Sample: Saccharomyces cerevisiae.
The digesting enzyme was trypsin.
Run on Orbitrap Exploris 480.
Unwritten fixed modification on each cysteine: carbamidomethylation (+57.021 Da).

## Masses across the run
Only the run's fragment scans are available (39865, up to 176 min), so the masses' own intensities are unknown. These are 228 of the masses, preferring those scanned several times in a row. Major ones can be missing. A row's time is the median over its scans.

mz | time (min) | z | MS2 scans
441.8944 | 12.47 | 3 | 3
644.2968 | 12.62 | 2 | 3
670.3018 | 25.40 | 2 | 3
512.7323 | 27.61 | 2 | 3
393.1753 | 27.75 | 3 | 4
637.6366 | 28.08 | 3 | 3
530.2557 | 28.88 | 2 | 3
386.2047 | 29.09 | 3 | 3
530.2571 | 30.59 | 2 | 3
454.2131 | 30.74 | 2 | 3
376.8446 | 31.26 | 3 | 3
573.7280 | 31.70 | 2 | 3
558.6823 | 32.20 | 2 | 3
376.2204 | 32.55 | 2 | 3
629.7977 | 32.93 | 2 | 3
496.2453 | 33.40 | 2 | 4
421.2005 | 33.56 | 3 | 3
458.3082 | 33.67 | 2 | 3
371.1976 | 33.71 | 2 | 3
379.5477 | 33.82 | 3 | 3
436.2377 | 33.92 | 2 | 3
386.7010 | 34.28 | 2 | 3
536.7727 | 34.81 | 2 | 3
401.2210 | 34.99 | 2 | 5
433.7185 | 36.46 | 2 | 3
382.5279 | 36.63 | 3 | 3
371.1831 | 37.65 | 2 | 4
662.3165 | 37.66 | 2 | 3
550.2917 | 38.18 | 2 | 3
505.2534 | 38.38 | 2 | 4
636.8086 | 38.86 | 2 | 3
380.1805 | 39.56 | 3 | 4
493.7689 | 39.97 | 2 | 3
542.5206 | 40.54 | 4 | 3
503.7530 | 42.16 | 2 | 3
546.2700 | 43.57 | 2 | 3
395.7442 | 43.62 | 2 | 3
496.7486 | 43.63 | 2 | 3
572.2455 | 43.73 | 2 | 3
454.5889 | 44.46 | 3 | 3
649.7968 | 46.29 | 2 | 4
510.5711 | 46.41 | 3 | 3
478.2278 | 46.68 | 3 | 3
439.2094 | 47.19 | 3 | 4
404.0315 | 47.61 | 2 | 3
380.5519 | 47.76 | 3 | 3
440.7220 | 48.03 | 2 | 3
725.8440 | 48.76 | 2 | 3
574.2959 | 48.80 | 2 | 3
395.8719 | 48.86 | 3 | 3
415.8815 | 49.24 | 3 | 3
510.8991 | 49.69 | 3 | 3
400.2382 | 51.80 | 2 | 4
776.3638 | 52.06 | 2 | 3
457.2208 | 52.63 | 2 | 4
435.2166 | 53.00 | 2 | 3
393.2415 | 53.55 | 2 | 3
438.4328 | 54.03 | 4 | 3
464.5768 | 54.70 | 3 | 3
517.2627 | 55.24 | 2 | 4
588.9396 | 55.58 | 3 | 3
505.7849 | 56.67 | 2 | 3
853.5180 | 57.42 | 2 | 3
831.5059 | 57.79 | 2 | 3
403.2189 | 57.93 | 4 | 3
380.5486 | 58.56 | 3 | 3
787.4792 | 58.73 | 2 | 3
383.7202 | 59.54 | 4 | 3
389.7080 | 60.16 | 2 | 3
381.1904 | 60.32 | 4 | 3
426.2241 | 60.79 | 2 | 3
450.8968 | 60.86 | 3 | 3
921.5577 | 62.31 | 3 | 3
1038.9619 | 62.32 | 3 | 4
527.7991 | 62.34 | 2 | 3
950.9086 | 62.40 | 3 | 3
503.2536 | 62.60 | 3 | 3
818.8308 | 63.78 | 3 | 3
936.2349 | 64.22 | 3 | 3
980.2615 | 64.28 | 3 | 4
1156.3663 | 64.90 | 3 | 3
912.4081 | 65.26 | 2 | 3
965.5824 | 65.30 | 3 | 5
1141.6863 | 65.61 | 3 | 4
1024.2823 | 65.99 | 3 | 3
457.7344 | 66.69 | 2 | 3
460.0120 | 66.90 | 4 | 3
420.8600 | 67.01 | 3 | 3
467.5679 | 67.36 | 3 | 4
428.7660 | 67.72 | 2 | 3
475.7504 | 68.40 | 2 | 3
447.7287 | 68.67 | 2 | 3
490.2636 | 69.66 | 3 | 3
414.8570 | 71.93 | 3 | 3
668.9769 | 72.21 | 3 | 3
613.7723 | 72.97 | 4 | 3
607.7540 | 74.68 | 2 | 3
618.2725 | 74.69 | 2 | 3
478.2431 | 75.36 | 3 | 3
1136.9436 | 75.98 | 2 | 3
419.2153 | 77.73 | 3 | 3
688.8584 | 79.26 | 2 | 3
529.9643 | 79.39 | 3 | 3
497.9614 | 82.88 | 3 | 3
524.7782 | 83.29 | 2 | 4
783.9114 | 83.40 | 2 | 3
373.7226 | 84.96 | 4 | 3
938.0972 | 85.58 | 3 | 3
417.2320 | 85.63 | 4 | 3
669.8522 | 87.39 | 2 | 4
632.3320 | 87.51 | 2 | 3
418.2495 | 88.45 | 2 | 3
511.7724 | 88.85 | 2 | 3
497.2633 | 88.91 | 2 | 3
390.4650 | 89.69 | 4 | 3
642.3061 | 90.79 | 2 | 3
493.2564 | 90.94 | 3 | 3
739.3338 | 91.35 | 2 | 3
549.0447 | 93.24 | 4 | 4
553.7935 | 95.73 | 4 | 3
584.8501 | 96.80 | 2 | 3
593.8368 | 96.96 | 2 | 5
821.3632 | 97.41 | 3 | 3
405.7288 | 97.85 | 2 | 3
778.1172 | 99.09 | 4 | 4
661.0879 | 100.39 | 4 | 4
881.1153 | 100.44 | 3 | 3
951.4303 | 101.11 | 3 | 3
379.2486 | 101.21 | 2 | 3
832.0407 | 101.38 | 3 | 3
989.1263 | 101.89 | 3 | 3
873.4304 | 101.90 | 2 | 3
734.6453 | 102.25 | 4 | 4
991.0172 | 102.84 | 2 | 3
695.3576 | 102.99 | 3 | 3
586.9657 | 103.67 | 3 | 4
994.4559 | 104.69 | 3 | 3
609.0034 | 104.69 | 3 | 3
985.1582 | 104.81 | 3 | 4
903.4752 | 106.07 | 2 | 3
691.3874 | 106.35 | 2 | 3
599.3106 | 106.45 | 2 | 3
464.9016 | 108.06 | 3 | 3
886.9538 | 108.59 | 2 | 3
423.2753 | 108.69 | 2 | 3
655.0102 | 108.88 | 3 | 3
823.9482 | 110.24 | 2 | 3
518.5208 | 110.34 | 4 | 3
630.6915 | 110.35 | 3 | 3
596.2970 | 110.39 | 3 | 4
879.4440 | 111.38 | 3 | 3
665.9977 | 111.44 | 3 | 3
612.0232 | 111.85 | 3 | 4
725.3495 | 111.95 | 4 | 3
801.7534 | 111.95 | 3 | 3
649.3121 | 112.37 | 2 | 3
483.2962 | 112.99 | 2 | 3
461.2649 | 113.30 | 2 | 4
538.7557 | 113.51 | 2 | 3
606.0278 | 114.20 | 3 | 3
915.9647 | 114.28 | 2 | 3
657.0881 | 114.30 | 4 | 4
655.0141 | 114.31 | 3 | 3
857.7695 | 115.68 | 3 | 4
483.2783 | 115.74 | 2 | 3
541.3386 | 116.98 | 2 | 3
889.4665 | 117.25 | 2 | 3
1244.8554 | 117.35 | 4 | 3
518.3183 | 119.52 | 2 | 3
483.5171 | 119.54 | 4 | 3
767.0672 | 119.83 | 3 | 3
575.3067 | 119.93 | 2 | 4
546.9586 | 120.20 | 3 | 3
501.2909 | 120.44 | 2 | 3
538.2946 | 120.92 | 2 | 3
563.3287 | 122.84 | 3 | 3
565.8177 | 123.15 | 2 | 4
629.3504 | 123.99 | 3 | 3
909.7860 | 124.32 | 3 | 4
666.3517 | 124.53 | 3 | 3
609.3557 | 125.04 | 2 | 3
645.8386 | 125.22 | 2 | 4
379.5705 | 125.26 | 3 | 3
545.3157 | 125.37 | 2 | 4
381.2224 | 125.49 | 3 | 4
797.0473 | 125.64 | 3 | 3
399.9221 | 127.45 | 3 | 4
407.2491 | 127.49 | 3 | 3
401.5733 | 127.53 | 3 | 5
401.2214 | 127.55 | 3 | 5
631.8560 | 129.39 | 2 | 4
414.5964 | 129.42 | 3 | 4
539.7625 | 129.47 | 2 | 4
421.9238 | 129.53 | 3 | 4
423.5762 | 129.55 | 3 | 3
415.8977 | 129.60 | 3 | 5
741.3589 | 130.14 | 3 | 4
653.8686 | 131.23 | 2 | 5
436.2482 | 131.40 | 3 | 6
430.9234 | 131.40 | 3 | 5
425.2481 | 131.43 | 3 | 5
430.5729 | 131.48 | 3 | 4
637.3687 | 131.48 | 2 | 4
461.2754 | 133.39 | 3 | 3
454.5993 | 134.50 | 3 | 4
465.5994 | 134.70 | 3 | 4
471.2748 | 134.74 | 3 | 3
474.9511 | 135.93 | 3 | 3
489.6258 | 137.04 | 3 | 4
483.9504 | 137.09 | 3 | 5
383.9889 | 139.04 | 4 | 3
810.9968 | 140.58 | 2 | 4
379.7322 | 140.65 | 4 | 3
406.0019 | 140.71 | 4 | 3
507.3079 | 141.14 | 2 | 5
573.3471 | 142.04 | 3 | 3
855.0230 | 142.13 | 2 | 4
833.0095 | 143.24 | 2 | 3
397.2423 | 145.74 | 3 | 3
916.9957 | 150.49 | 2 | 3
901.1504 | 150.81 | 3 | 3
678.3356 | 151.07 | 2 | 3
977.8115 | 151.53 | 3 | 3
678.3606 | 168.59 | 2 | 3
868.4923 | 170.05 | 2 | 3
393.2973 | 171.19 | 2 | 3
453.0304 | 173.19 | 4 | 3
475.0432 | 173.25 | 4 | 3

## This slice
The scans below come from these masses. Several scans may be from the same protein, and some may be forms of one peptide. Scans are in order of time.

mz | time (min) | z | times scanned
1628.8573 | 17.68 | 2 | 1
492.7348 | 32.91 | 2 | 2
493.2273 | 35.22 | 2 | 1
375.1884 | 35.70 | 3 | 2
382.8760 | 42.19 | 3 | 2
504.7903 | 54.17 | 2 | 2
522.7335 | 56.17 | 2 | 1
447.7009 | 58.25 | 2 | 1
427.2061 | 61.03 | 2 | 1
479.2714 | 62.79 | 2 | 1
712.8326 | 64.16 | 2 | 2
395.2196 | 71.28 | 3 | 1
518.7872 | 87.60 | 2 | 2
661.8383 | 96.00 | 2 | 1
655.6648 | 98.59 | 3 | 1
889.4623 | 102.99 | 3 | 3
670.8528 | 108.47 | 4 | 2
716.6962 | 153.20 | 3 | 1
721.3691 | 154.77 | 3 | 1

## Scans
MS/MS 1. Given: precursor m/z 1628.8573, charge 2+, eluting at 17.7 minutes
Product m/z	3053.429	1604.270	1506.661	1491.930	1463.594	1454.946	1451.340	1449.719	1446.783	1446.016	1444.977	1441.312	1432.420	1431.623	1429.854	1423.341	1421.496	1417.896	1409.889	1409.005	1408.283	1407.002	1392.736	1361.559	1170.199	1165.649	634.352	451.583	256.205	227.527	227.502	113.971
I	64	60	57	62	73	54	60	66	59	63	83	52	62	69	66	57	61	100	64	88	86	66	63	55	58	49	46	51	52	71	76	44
Proposed peptide: TSPTFDIPNISYIEFTRTPLGRLSGVVM[Oxidation]K with an M+1 precursor
Probability: 55%
Close rivals: none close
Protein: Homeostatic regulator of DAG (CRM2, Q12275), if the peptide is right
Peak assignments: {"y13": 1429.854, "b13": 1449.719}

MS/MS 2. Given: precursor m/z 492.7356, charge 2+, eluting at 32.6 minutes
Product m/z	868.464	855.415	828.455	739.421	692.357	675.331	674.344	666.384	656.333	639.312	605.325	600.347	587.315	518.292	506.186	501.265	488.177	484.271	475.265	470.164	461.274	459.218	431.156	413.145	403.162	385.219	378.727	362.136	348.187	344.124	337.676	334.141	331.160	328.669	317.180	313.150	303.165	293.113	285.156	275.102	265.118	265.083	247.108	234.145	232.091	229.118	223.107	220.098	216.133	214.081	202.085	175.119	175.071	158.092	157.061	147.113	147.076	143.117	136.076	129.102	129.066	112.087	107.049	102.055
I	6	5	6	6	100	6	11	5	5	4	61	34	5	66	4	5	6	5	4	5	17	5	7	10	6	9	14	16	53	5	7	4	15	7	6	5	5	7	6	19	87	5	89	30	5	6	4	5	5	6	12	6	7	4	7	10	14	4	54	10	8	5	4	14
Proposed peptide: EYSSGINSK
Probability: 99%
Close rivals: none close
Protein: Mitochondrial genome maintenance protein MGM101 (MGM101, P32787)
Peak assignments: {"y1": 147.113, "y2": 234.145, "y3": 348.187, "y4": 461.274, "y5": 518.292, "y6": 605.325, "y6^2": 303.165, "y7": 692.357, "y8": 855.415, "b2": 293.113, "y1-H2O": 129.102, "y2-H2O": 216.133, "y3-NH3": 331.160, "y5-NH3": 501.265, "y6-H2O": 587.315, "y7-H2O": 674.344, "y7-NH3": 675.331, "y7-H2O^2": 337.676, "b2-H2O": 275.102, "b3-H2O": 362.136, "b5-H2O": 506.186, "a1": 102.055, "a2": 265.118, "int. SS-CO": 147.076, "int. SS-H2O": 157.061, "int. SS": 175.071, "int. SSG-H2O": 214.081, "int. SSG": 232.091, "int. GIN": 285.156, "Y immonium": 136.076}

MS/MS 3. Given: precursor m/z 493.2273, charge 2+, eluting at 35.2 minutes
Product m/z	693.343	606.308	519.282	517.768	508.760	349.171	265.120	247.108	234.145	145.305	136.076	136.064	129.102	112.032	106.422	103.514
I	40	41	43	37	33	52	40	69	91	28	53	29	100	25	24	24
Relative to scan 2, the neutral mass is about 0.98 Da heavier. Shared peaks include that scan's y2. Moved by the same mass: scan 2's y3 to 349.171, y5 to 519.282, y6 to 606.308, y7 to 693.343.
Proposed peptide: EYSSGIN[Deamidated]SK
Probability: 99%
Close rivals: none close
Protein: Mitochondrial genome maintenance protein MGM101 (MGM101, P32787)
Peak assignments: {"y2": 234.145, "y3": 349.171, "y5": 519.282, "y6": 606.308, "y7": 693.343, "y1-H2O": 129.102, "a2": 265.120, "Y immonium": 136.076}

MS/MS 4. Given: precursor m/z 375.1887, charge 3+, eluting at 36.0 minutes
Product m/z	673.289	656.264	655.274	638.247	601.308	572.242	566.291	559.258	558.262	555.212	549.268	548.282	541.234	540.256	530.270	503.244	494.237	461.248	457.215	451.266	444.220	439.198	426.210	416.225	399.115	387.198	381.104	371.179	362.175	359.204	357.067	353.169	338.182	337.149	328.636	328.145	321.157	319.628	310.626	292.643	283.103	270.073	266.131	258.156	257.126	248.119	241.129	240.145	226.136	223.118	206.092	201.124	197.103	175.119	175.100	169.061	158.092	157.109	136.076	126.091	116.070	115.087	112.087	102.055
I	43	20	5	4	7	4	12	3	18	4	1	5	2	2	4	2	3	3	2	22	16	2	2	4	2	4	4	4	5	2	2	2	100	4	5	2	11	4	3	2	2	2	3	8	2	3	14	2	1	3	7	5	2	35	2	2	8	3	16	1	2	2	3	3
Proposed peptide: TREGNDLYR
Probability: 99%
Close rivals: none close
Protein: ATP synthase subunit beta, mitochondrial (ATP2, P00830)
Peak assignments: {"y1": 175.119, "y2": 338.182, "y3": 451.266, "y3^2": 226.136, "y4": 566.291, "b2": 258.156, "b3": 387.198, "b4": 444.220, "b5": 558.262, "b6": 673.289, "b6^2": 337.149, "y1-H2O": 157.109, "y1-NH3": 158.092, "y2-NH3": 321.157, "y4-H2O": 548.282, "y4-NH3": 549.268, "y8-NH3^2": 503.244, "b2-H2O": 240.145, "b2-NH3": 241.129, "b4-H2O": 426.210, "b5-H2O": 540.256, "b5-NH3": 541.234, "b6-H2O": 655.274, "b6-NH3": 656.264, "b6-H2O^2": 328.145, "b6-NH3^2": 328.636, "a3": 359.204, "a4": 416.225, "a5": 530.270, "int. REGN": 457.215, "E immonium": 102.055, "R-NH3 immonium": 112.087, "Y immonium": 136.076}

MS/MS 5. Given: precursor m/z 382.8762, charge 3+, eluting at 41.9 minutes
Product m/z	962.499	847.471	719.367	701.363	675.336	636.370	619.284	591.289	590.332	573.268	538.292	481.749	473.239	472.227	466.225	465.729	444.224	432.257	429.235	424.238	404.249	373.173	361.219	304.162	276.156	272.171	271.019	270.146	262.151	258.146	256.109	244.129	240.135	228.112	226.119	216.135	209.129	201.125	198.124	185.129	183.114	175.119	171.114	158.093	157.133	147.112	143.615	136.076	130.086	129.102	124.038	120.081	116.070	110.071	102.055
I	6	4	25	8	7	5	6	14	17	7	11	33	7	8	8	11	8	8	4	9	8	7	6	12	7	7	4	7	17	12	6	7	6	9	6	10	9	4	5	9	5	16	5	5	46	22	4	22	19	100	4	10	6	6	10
Proposed peptide: ALDKEWKEK
Probability: 99%
Close rivals: none close
Protein: Mitochondrial pyruvate carrier 1 (MPC1, P53157)
Peak assignments: {"y1": 147.112, "y2": 276.156, "y3": 404.249, "y4": 590.332, "y5": 719.367, "y6": 847.471, "y6^2": 424.238, "y7": 962.499, "y7^2": 481.749, "y8^2": 538.292, "b2": 185.129, "y1-H2O": 129.102, "y1-NH3": 130.086, "y2-H2O": 258.146, "y5-H2O": 701.363, "y7-NH3^2": 473.239, "b5-H2O^2": 270.146, "a2": 157.133, "int. DKE": 373.173, "int. KEW": 444.224, "int. EWKE": 573.268, "E immonium": 102.055}

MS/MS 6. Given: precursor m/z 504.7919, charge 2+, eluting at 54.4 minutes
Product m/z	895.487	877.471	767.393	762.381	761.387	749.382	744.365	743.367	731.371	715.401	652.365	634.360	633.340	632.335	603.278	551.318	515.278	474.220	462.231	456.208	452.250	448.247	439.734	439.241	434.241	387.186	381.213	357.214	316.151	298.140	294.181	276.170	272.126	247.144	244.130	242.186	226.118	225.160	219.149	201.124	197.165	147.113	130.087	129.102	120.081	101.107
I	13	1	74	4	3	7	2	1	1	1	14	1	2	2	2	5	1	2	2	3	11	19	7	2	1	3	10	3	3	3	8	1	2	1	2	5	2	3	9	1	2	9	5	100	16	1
Proposed peptide: LKDTVASFK
Probability: 99%
Close rivals: none close
Protein: ATP synthase subunit beta, mitochondrial (ATP2, P00830)
Peak assignments: {"y1": 147.113, "y2": 294.181, "y3": 381.213, "y4": 452.250, "y5": 551.318, "y6": 652.365, "y7": 767.393, "y8": 895.487, "y8^2": 448.247, "b2": 242.186, "b3": 357.214, "b7": 715.401, "y1-H2O": 129.102, "y1-NH3": 130.087, "y2-H2O": 276.170, "y4-H2O": 434.241, "y6-H2O": 634.360, "y7-H2O": 749.382, "y8-H2O": 877.471, "y8-H2O^2": 439.241, "y8-NH3^2": 439.734, "b2-NH3": 225.160, "int. TV": 201.124, "int. KD": 244.130, "int. DTV-H2O": 298.140, "int. DTV": 316.151, "int. DTVA": 387.186, "K immonium": 101.107, "F immonium": 120.081}

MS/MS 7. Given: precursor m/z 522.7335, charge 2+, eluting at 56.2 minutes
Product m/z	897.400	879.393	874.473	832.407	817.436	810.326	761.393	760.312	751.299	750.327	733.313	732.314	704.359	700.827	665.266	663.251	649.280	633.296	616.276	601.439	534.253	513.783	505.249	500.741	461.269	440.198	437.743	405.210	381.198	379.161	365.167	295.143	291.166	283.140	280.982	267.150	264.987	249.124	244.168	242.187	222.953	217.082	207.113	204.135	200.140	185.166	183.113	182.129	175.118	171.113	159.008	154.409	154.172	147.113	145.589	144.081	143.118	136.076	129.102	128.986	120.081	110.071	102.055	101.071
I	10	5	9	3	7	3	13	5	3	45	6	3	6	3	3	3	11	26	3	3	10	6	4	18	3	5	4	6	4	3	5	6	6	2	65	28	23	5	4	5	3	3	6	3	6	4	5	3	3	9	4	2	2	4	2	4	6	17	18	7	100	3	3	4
Proposed peptide: FFTDENSGK
Probability: 99%
Close rivals: none close
Protein: PMA1 stabilization in the Golgi protein 1 (PSG1, P36081)
Peak assignments: {"y1": 147.113, "y2": 204.135, "y3": 291.166, "y4": 405.210, "y5": 534.253, "y6": 649.280, "y7": 750.327, "y8": 897.400, "b2": 295.143, "y1-H2O": 129.102, "y7-H2O": 732.314, "y8-H2O": 879.393, "y8-H2O^2": 440.198, "a2": 267.150, "int. TD": 217.082, "int. FT": 249.124, "E immonium": 102.055, "F immonium": 120.081}

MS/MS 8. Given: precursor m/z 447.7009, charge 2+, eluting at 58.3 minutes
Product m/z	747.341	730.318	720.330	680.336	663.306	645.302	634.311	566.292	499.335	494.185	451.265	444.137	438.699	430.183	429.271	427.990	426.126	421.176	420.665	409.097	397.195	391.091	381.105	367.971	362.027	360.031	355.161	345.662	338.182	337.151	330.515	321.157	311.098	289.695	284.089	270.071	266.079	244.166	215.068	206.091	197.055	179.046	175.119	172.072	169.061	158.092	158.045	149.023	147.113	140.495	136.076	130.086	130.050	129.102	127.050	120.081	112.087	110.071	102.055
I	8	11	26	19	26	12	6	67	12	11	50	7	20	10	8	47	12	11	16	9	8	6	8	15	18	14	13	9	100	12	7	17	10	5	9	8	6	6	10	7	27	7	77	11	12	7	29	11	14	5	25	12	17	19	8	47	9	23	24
Against scan 4, the neutral mass is about 229.16 Da lighter. The peaks in common include scan 4's y1, y2, y3 and y4. Moved by the same mass: scan 4's b3 to 158.045 (b1 here), b4 to 215.068 (b2 here), b6 to 444.137 (b4 here).
Proposed peptide: [Formyl]-EGNDLYR
Probability: 90%
Close rivals: none close
Protein: ATP synthase subunit beta, mitochondrial (ATP2, P00830)
Peak assignments: {"y1": 175.119, "y2": 338.182, "y3": 451.265, "y4": 566.292, "y5": 680.336, "b1": 158.045, "b2": 215.068, "b4": 444.137, "y1-NH3": 158.092, "y2-NH3": 321.157, "y5-NH3": 663.306, "y6-NH3": 720.330, "b2-H2O": 197.055, "b3-H2O": 311.098, "b4-H2O": 426.126, "a1": 130.050, "precursor-H2O^2": 438.699, "int. GN": 172.072, "E immonium": 102.055, "R-NH3 immonium": 112.087, "Y immonium": 136.076}

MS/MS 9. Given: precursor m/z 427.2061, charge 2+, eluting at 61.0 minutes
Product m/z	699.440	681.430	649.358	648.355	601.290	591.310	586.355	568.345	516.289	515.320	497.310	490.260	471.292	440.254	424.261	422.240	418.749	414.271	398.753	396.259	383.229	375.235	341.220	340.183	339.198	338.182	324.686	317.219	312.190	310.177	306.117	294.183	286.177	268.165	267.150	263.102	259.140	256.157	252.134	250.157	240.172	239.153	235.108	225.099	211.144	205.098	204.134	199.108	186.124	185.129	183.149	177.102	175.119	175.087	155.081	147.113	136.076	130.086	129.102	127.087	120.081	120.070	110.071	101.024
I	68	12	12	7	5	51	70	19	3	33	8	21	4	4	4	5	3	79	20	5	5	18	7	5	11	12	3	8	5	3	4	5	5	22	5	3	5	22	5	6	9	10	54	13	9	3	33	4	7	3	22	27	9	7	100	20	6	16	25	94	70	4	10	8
Proposed peptide: DFTDVTR
Probability: 35%
Close rivals: none close
Protein: PMA1 stabilization in the Golgi protein 1 (PSG1, P36081), if the peptide is right
Peak assignments: {"y1": 175.119, "y3": 375.235, "y4": 490.260, "y5": 591.310, "b2": 263.102, "y2-NH3": 259.140, "a2": 235.108, "F immonium": 120.081}
Looks chimeric with: GPLATPIGK (2+, m/z 427.26): y1 147.113, b2 155.081, y2 204.134, b3 268.165, y3 317.219, y4 414.271, y5 515.320, y6 586.355, y7 699.440

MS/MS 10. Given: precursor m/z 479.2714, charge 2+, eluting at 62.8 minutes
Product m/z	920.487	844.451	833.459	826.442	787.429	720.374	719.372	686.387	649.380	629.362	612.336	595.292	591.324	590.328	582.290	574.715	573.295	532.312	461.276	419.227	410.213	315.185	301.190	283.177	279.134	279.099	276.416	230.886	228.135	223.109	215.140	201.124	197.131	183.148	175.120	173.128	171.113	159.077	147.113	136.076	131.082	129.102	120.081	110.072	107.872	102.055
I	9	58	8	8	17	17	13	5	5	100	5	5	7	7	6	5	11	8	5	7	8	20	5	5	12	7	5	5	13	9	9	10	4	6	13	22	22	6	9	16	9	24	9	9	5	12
Proposed peptide: LGGTPLE[Methyl]TR
Probability: 85%
Close rivals: none close
Protein: Mitochondrial genome maintenance protein MGM101 (MGM101, P32787)
Peak assignments: {"y1": 175.120, "y3": 419.227, "y4": 532.312, "y5": 629.362, "y5^2": 315.185, "y7": 787.429, "y8": 844.451, "b2": 171.113, "b3": 228.135, "y5-NH3": 612.336, "y8-H2O": 826.442, "int. GT-CO": 131.082, "int. GT": 159.077}

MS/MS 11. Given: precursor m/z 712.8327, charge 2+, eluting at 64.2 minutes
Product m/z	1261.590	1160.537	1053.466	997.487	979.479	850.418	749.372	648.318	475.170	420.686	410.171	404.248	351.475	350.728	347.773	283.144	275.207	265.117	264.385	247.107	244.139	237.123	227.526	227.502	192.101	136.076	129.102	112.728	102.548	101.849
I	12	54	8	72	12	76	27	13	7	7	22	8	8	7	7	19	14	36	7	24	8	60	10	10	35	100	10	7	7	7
Proposed peptide: YTYFTTDEEKK
Probability: 99%
Close rivals: none close
Protein: Mitochondrial pyruvate carrier 1 (MPC1, P53157)
Peak assignments: {"y2": 275.207, "y3": 404.248, "y5": 648.318, "y6": 749.372, "y7": 850.418, "y8": 997.487, "y9": 1160.537, "y10": 1261.590, "b2": 265.117, "y1-H2O": 129.102, "y8-H2O": 979.479, "b2-H2O": 247.107, "b3-H2O": 410.171, "a2": 237.123, "Y immonium": 136.076}

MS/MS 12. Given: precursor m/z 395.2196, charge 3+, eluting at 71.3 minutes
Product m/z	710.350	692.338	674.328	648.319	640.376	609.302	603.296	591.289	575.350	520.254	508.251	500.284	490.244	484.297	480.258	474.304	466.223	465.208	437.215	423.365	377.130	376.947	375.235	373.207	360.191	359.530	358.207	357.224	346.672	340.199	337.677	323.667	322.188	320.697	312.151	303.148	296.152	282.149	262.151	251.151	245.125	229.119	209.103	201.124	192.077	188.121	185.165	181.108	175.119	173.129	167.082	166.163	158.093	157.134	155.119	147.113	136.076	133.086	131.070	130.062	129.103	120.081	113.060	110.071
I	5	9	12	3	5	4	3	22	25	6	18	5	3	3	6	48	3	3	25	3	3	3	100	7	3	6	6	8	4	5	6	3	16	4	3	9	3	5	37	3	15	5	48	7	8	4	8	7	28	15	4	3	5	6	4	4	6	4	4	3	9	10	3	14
Proposed peptide: AHLDATTVLSR
Probability: 99%
Close rivals: none close
Protein: ATP synthase subunit beta, mitochondrial (ATP2, P00830)
Peak assignments: {"y1": 175.119, "y2": 262.151, "y3": 375.235, "y3^2": 188.121, "y4": 474.304, "y5": 575.350, "b2": 209.103, "b3": 322.188, "b4": 437.215, "b5": 508.251, "b6": 609.302, "b7": 710.350, "y1-NH3": 158.093, "y2-NH3": 245.125, "y3-H2O": 357.224, "y3-NH3": 358.207, "b5-H2O": 490.244, "b6-H2O": 591.289, "b6-H2O^2": 296.152, "b7-H2O": 692.338, "b7-H2O^2": 346.672, "a2": 181.108, "a5": 480.258, "int. TV-CO": 173.129, "int. TV": 201.124, "int. LD": 229.119, "int. HL": 251.151, "int. ATTV": 373.207, "H immonium": 110.071}

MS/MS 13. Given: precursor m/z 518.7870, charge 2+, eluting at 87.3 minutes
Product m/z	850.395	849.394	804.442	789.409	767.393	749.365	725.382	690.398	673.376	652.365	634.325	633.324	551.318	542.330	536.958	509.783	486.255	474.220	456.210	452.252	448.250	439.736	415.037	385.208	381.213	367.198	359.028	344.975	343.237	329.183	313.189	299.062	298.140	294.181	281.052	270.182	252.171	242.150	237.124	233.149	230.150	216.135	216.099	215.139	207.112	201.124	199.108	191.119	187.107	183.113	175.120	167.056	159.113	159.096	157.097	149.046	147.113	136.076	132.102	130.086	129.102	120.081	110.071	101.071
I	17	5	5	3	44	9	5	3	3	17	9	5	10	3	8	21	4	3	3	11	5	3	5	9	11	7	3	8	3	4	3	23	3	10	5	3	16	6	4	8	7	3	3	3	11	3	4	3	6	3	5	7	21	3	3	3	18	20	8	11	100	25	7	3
Relative to scan 6, this peptide measures about 27.99 Da heavier. Shared peaks include scan 6's y1, y2, y3, y4, y5, y6, y7 and y8^2. Shifted by that mass: scan 6's b2 to 270.182, b3 to 385.208.
Proposed peptide: [Formyl]-LKDTVASFK
Probability: 90%
Close rivals: none close
Protein: ATP synthase subunit beta, mitochondrial (ATP2, P00830)
Peak assignments: {"y1": 147.113, "y2": 294.181, "y3": 381.213, "y4": 452.252, "y5": 551.318, "y6": 652.365, "y7": 767.393, "y8^2": 448.250, "b2": 270.182, "b3": 385.208, "b4": 486.255, "y1-H2O": 129.102, "y1-NH3": 130.086, "y8-NH3^2": 439.736, "b2-H2O": 252.171, "b3-H2O": 367.198, "b7-H2O": 725.382, "precursor-H2O^2": 509.783, "F immonium": 120.081}

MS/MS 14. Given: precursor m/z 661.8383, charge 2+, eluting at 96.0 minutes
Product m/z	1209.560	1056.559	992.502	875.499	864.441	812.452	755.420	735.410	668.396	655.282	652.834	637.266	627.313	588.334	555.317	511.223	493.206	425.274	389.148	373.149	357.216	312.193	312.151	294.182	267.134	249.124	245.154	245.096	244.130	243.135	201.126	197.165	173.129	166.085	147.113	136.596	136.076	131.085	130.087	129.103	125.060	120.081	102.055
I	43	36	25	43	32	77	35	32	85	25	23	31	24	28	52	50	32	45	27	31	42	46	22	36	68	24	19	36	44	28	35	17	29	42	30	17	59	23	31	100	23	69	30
Proposed peptide: KDPTLISGPM[Oxidation]TF
Probability: 95%
Close rivals: none close
Protein: Mitochondrial pyruvate carrier 1 (MPC1, P53157)
Peak assignments: {"y1": 166.085, "y2": 267.134, "y4": 511.223, "y6": 655.282, "b2": 244.130, "b5": 555.317, "b6": 668.396, "b7": 755.420, "b8": 812.452, "b10": 1056.559, "y2-H2O": 249.124, "y4-H2O": 493.206, "y6-H2O": 637.266, "precursor-H2O^2": 652.834, "int. IS-CO": 173.129, "int. IS": 201.126, "int. PM[Oxidation]": 245.096, "int. PTL-H2O": 294.182, "int. PTL": 312.193, "int. SGPM[Oxidation]": 389.148, "int. PTLI": 425.274, "F immonium": 120.081}

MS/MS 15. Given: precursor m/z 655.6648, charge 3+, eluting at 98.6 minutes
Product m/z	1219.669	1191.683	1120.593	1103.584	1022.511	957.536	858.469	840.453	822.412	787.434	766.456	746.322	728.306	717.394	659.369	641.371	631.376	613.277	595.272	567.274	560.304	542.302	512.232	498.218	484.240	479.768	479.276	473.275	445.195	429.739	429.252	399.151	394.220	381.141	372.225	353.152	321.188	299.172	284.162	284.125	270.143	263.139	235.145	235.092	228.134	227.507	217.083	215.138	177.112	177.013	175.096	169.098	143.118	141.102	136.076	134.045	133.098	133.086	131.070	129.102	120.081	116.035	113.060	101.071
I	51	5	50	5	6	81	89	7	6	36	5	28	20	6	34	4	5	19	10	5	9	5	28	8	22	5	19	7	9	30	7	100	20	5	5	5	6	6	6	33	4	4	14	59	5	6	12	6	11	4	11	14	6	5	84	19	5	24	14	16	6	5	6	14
Proposed peptide: KGSVTSVQAVYVPADDLTD
Probability: 99%
Close rivals: none close
Protein: ATP synthase subunit beta, mitochondrial (ATP2, P00830)
Peak assignments: {"y1": 134.045, "y2": 235.092, "y7": 746.322, "b4": 372.225, "b5": 473.275, "b6": 560.304, "b7": 659.369, "b8": 787.434, "b8^2": 394.220, "b9": 858.469, "b9^2": 429.739, "b10": 957.536, "b10^2": 479.276, "b11": 1120.593, "b12": 1219.669, "y1-H2O": 116.035, "y2-H2O": 217.083, "y4-H2O": 445.195, "y7-H2O": 728.306, "b2-NH3": 169.098, "b5-H2O^2": 228.134, "b7-H2O^2": 321.188, "b9-H2O": 840.453, "b11-NH3": 1103.584, "a7": 631.376, "a12": 1191.683, "int. LT": 215.138, "int. VY-CO": 235.145, "int. VY": 263.139, "int. PAD": 284.125, "int. VQA": 299.172, "int. PADD": 399.151, "int. PADDL": 512.232, "Q immonium": 101.071, "Y immonium": 136.076}

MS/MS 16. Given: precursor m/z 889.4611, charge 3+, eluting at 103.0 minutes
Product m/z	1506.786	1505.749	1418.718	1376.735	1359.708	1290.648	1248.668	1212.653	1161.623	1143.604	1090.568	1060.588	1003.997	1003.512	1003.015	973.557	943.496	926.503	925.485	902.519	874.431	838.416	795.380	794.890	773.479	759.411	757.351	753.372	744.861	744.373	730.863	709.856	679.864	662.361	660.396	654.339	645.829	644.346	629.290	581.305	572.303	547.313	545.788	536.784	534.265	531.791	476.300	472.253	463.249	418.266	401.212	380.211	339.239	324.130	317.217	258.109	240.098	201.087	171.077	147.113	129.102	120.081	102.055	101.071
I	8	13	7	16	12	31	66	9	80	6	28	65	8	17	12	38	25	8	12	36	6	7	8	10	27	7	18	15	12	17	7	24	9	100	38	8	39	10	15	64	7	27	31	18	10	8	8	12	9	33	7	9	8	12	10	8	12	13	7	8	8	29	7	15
Proposed peptide: KPIHADPPSFAEQSTSAEILETGIK
Probability: 99%
Close rivals: none close
Protein: ATP synthase subunit beta, mitochondrial (ATP2, P00830)
Peak assignments: {"y1": 147.113, "y3": 317.217, "y4": 418.266, "y5": 547.313, "y6": 660.396, "y7": 773.479, "y8": 902.519, "y9": 973.557, "y10": 1060.588, "y12": 1248.668, "y13": 1376.735, "y19^2": 1003.015, "b3": 339.239, "b4": 476.300, "b6": 662.361, "b7": 759.411, "b7^2": 380.211, "b9": 943.496, "b9^2": 472.253, "b10": 1090.568, "b10^2": 545.788, "b11^2": 581.305, "b12": 1290.648, "b12^2": 645.829, "b13": 1418.718, "b13^2": 709.856, "b14": 1505.749, "b14^2": 753.372, "b19^2": 1003.997, "y1-H2O": 129.102, "y13-NH3": 1359.708, "y13-H2O^2": 679.864, "b6-H2O": 644.346, "b9-H2O": 925.485, "b9-H2O^2": 463.249, "b10-H2O^2": 536.784, "b11-H2O": 1143.604, "b11-H2O^2": 572.303, "b14-H2O^2": 744.373, "b14-NH3^2": 744.861, "b15-H2O^2": 794.890, "b15-NH3^2": 795.380, "b16-H2O^2": 838.416, "int. AE": 201.087, "int. EQ-H2O": 240.098, "int. EQ": 258.109, "int. HAD": 324.130, "int. PIHAD": 534.265, "int. PPSFAE": 629.290, "Q immonium": 101.071, "E immonium": 102.055, "F immonium": 120.081, "y19^2 13C": 1003.512}

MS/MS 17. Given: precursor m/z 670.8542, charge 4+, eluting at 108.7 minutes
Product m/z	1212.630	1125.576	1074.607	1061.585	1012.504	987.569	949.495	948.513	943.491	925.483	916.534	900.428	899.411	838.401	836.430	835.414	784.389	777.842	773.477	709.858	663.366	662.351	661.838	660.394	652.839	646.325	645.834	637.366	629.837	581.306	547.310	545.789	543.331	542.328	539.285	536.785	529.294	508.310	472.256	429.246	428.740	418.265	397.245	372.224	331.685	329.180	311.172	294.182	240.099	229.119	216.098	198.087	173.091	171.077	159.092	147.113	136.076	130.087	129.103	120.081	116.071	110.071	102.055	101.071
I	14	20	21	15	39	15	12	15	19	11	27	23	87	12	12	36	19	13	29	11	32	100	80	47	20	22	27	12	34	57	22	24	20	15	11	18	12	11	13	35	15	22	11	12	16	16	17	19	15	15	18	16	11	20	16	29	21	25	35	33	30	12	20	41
Against scan 16, the neutral mass is about 14.03 Da heavier. Shared peaks include scan 16's b11^2, b12^2, b13^2, y1, y4, y5, y6 and y7. Shifted by that mass: scan 16's y8 to 916.534, y9 to 987.569, y10 to 1074.607.
Proposed peptide: KPIHADPPSFAEQSTSAE[Methyl]ILETGIK
Probability: 90%
Close rivals: none close
Protein: ATP synthase subunit beta, mitochondrial (ATP2, P00830)
Peak assignments: {"y1": 147.113, "y4": 418.265, "y5": 547.310, "y6": 660.394, "y7": 773.477, "y8": 916.534, "y9": 987.569, "y10": 1074.607, "b6^2": 331.685, "b8^2": 428.740, "b9": 943.491, "b9^2": 472.256, "b10^2": 545.789, "b11^2": 581.306, "b12^2": 645.834, "b13^2": 709.858, "y1-H2O": 129.103, "y1-NH3": 130.087, "y5-H2O": 529.294, "b9-H2O": 925.483, "b10-H2O^2": 536.785, "b16-H2O^2": 838.401, "Q immonium": 101.071, "E immonium": 102.055, "H immonium": 110.071, "F immonium": 120.081}

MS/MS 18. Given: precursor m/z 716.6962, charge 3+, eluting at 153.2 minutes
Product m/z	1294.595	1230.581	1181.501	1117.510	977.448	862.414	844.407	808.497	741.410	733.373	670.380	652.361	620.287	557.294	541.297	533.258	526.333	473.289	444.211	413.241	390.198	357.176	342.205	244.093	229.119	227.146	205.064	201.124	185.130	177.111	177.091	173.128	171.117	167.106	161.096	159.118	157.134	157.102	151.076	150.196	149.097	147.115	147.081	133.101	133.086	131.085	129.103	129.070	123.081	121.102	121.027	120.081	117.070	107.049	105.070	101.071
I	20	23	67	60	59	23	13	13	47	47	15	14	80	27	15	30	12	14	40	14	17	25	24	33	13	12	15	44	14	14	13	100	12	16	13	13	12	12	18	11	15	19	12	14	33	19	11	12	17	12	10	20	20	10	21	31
Proposed peptide: SLQDIIAILGM[Oxidation]DELSE[Methyl]QDK
Probability: 90%
Close rivals: none close
Protein: ATP synthase subunit beta, mitochondrial (ATP2, P00830)
Peak assignments: {"y1": 147.115, "y3": 390.198, "y4": 533.258, "y5": 620.287, "y6": 733.373, "y7": 862.414, "y8": 977.448, "y10": 1181.501, "y11": 1294.595, "b2": 201.124, "b4": 444.211, "b5": 557.294, "b6": 670.380, "b7": 741.410, "y1-H2O": 129.103, "y7-H2O": 844.407, "y10-CH4SO": 1117.510, "y11-CH4SO": 1230.581, "b6-H2O": 652.361, "a2": 173.128, "int. IA-CO": 157.134, "int. IA": 185.130, "int. GM[Oxidation]": 205.064, "int. DI": 229.119, "int. QD": 244.093, "int. DII": 342.205, "int. LQD": 357.176, "int. DIIA": 413.241, "Q immonium": 101.071}

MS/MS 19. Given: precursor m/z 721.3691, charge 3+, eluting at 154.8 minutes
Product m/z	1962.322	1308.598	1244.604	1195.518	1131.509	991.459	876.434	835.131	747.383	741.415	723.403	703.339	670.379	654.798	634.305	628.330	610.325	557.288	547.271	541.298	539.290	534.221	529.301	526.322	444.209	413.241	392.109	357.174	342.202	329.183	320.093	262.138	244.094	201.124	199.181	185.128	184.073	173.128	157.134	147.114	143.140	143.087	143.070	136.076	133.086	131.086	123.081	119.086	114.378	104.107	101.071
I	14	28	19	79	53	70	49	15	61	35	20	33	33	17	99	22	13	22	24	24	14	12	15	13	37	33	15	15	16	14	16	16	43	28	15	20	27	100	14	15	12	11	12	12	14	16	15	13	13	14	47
Proposed peptide: no confident match

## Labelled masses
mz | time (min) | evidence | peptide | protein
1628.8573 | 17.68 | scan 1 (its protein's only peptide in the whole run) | TSPTFDIPNISYIEFTRTPLGRLSGVVM[Oxidation]K with an M+1 precursor (uncertain) | CRM2, if the peptide is right (rests on one peptide)
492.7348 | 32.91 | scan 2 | EYSSGINSK | MGM101
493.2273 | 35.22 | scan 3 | EYSSGIN[Deamidated]SK | MGM101
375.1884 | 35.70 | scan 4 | TREGNDLYR | ATP2
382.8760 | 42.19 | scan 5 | ALDKEWKEK | MPC1
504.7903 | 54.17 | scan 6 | LKDTVASFK | ATP2
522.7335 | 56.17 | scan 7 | FFTDENSGK | PSG1
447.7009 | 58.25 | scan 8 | [Formyl]-EGNDLYR | ATP2
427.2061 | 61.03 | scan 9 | DFTDVTR (only a guess) | PSG1, if the peptide is right
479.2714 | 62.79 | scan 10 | LGGTPLE[Methyl]TR | MGM101
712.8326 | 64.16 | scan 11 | YTYFTTDEEKK | MPC1
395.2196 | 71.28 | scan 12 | AHLDATTVLSR | ATP2
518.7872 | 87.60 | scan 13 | [Formyl]-LKDTVASFK | ATP2
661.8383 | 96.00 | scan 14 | KDPTLISGPM[Oxidation]TF | MPC1
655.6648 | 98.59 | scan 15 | KGSVTSVQAVYVPADDLTD | ATP2
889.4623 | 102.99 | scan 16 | KPIHADPPSFAEQSTSAEILETGIK | ATP2
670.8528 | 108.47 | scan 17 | KPIHADPPSFAEQSTSAE[Methyl]ILETGIK | ATP2
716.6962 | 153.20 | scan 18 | SLQDIIAILGM[Oxidation]DELSE[Methyl]QDK | ATP2
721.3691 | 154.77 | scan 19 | unknown | -

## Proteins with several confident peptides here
- Scans 2, 3 and 10: 2 peptides of Mitochondrial genome maintenance protein MGM101 (MGM101, P32787). These scans cover residues 64-81 of its 269 residues.
- Scans 4, 6, 8, 12, 13, 15, 16, 17 and 18: 7 peptides of ATP synthase subunit beta, mitochondrial (ATP2, P00830). These scans cover residues 148-172, 224-232, 334-352, 360-370, 416-434 and 467-475 of its 511 residues.
- Scans 5, 11 and 14: 3 peptides of Mitochondrial pyruvate carrier 1 (MPC1, P53157). These scans cover residues 50-61 and 105-124 of its 130 residues.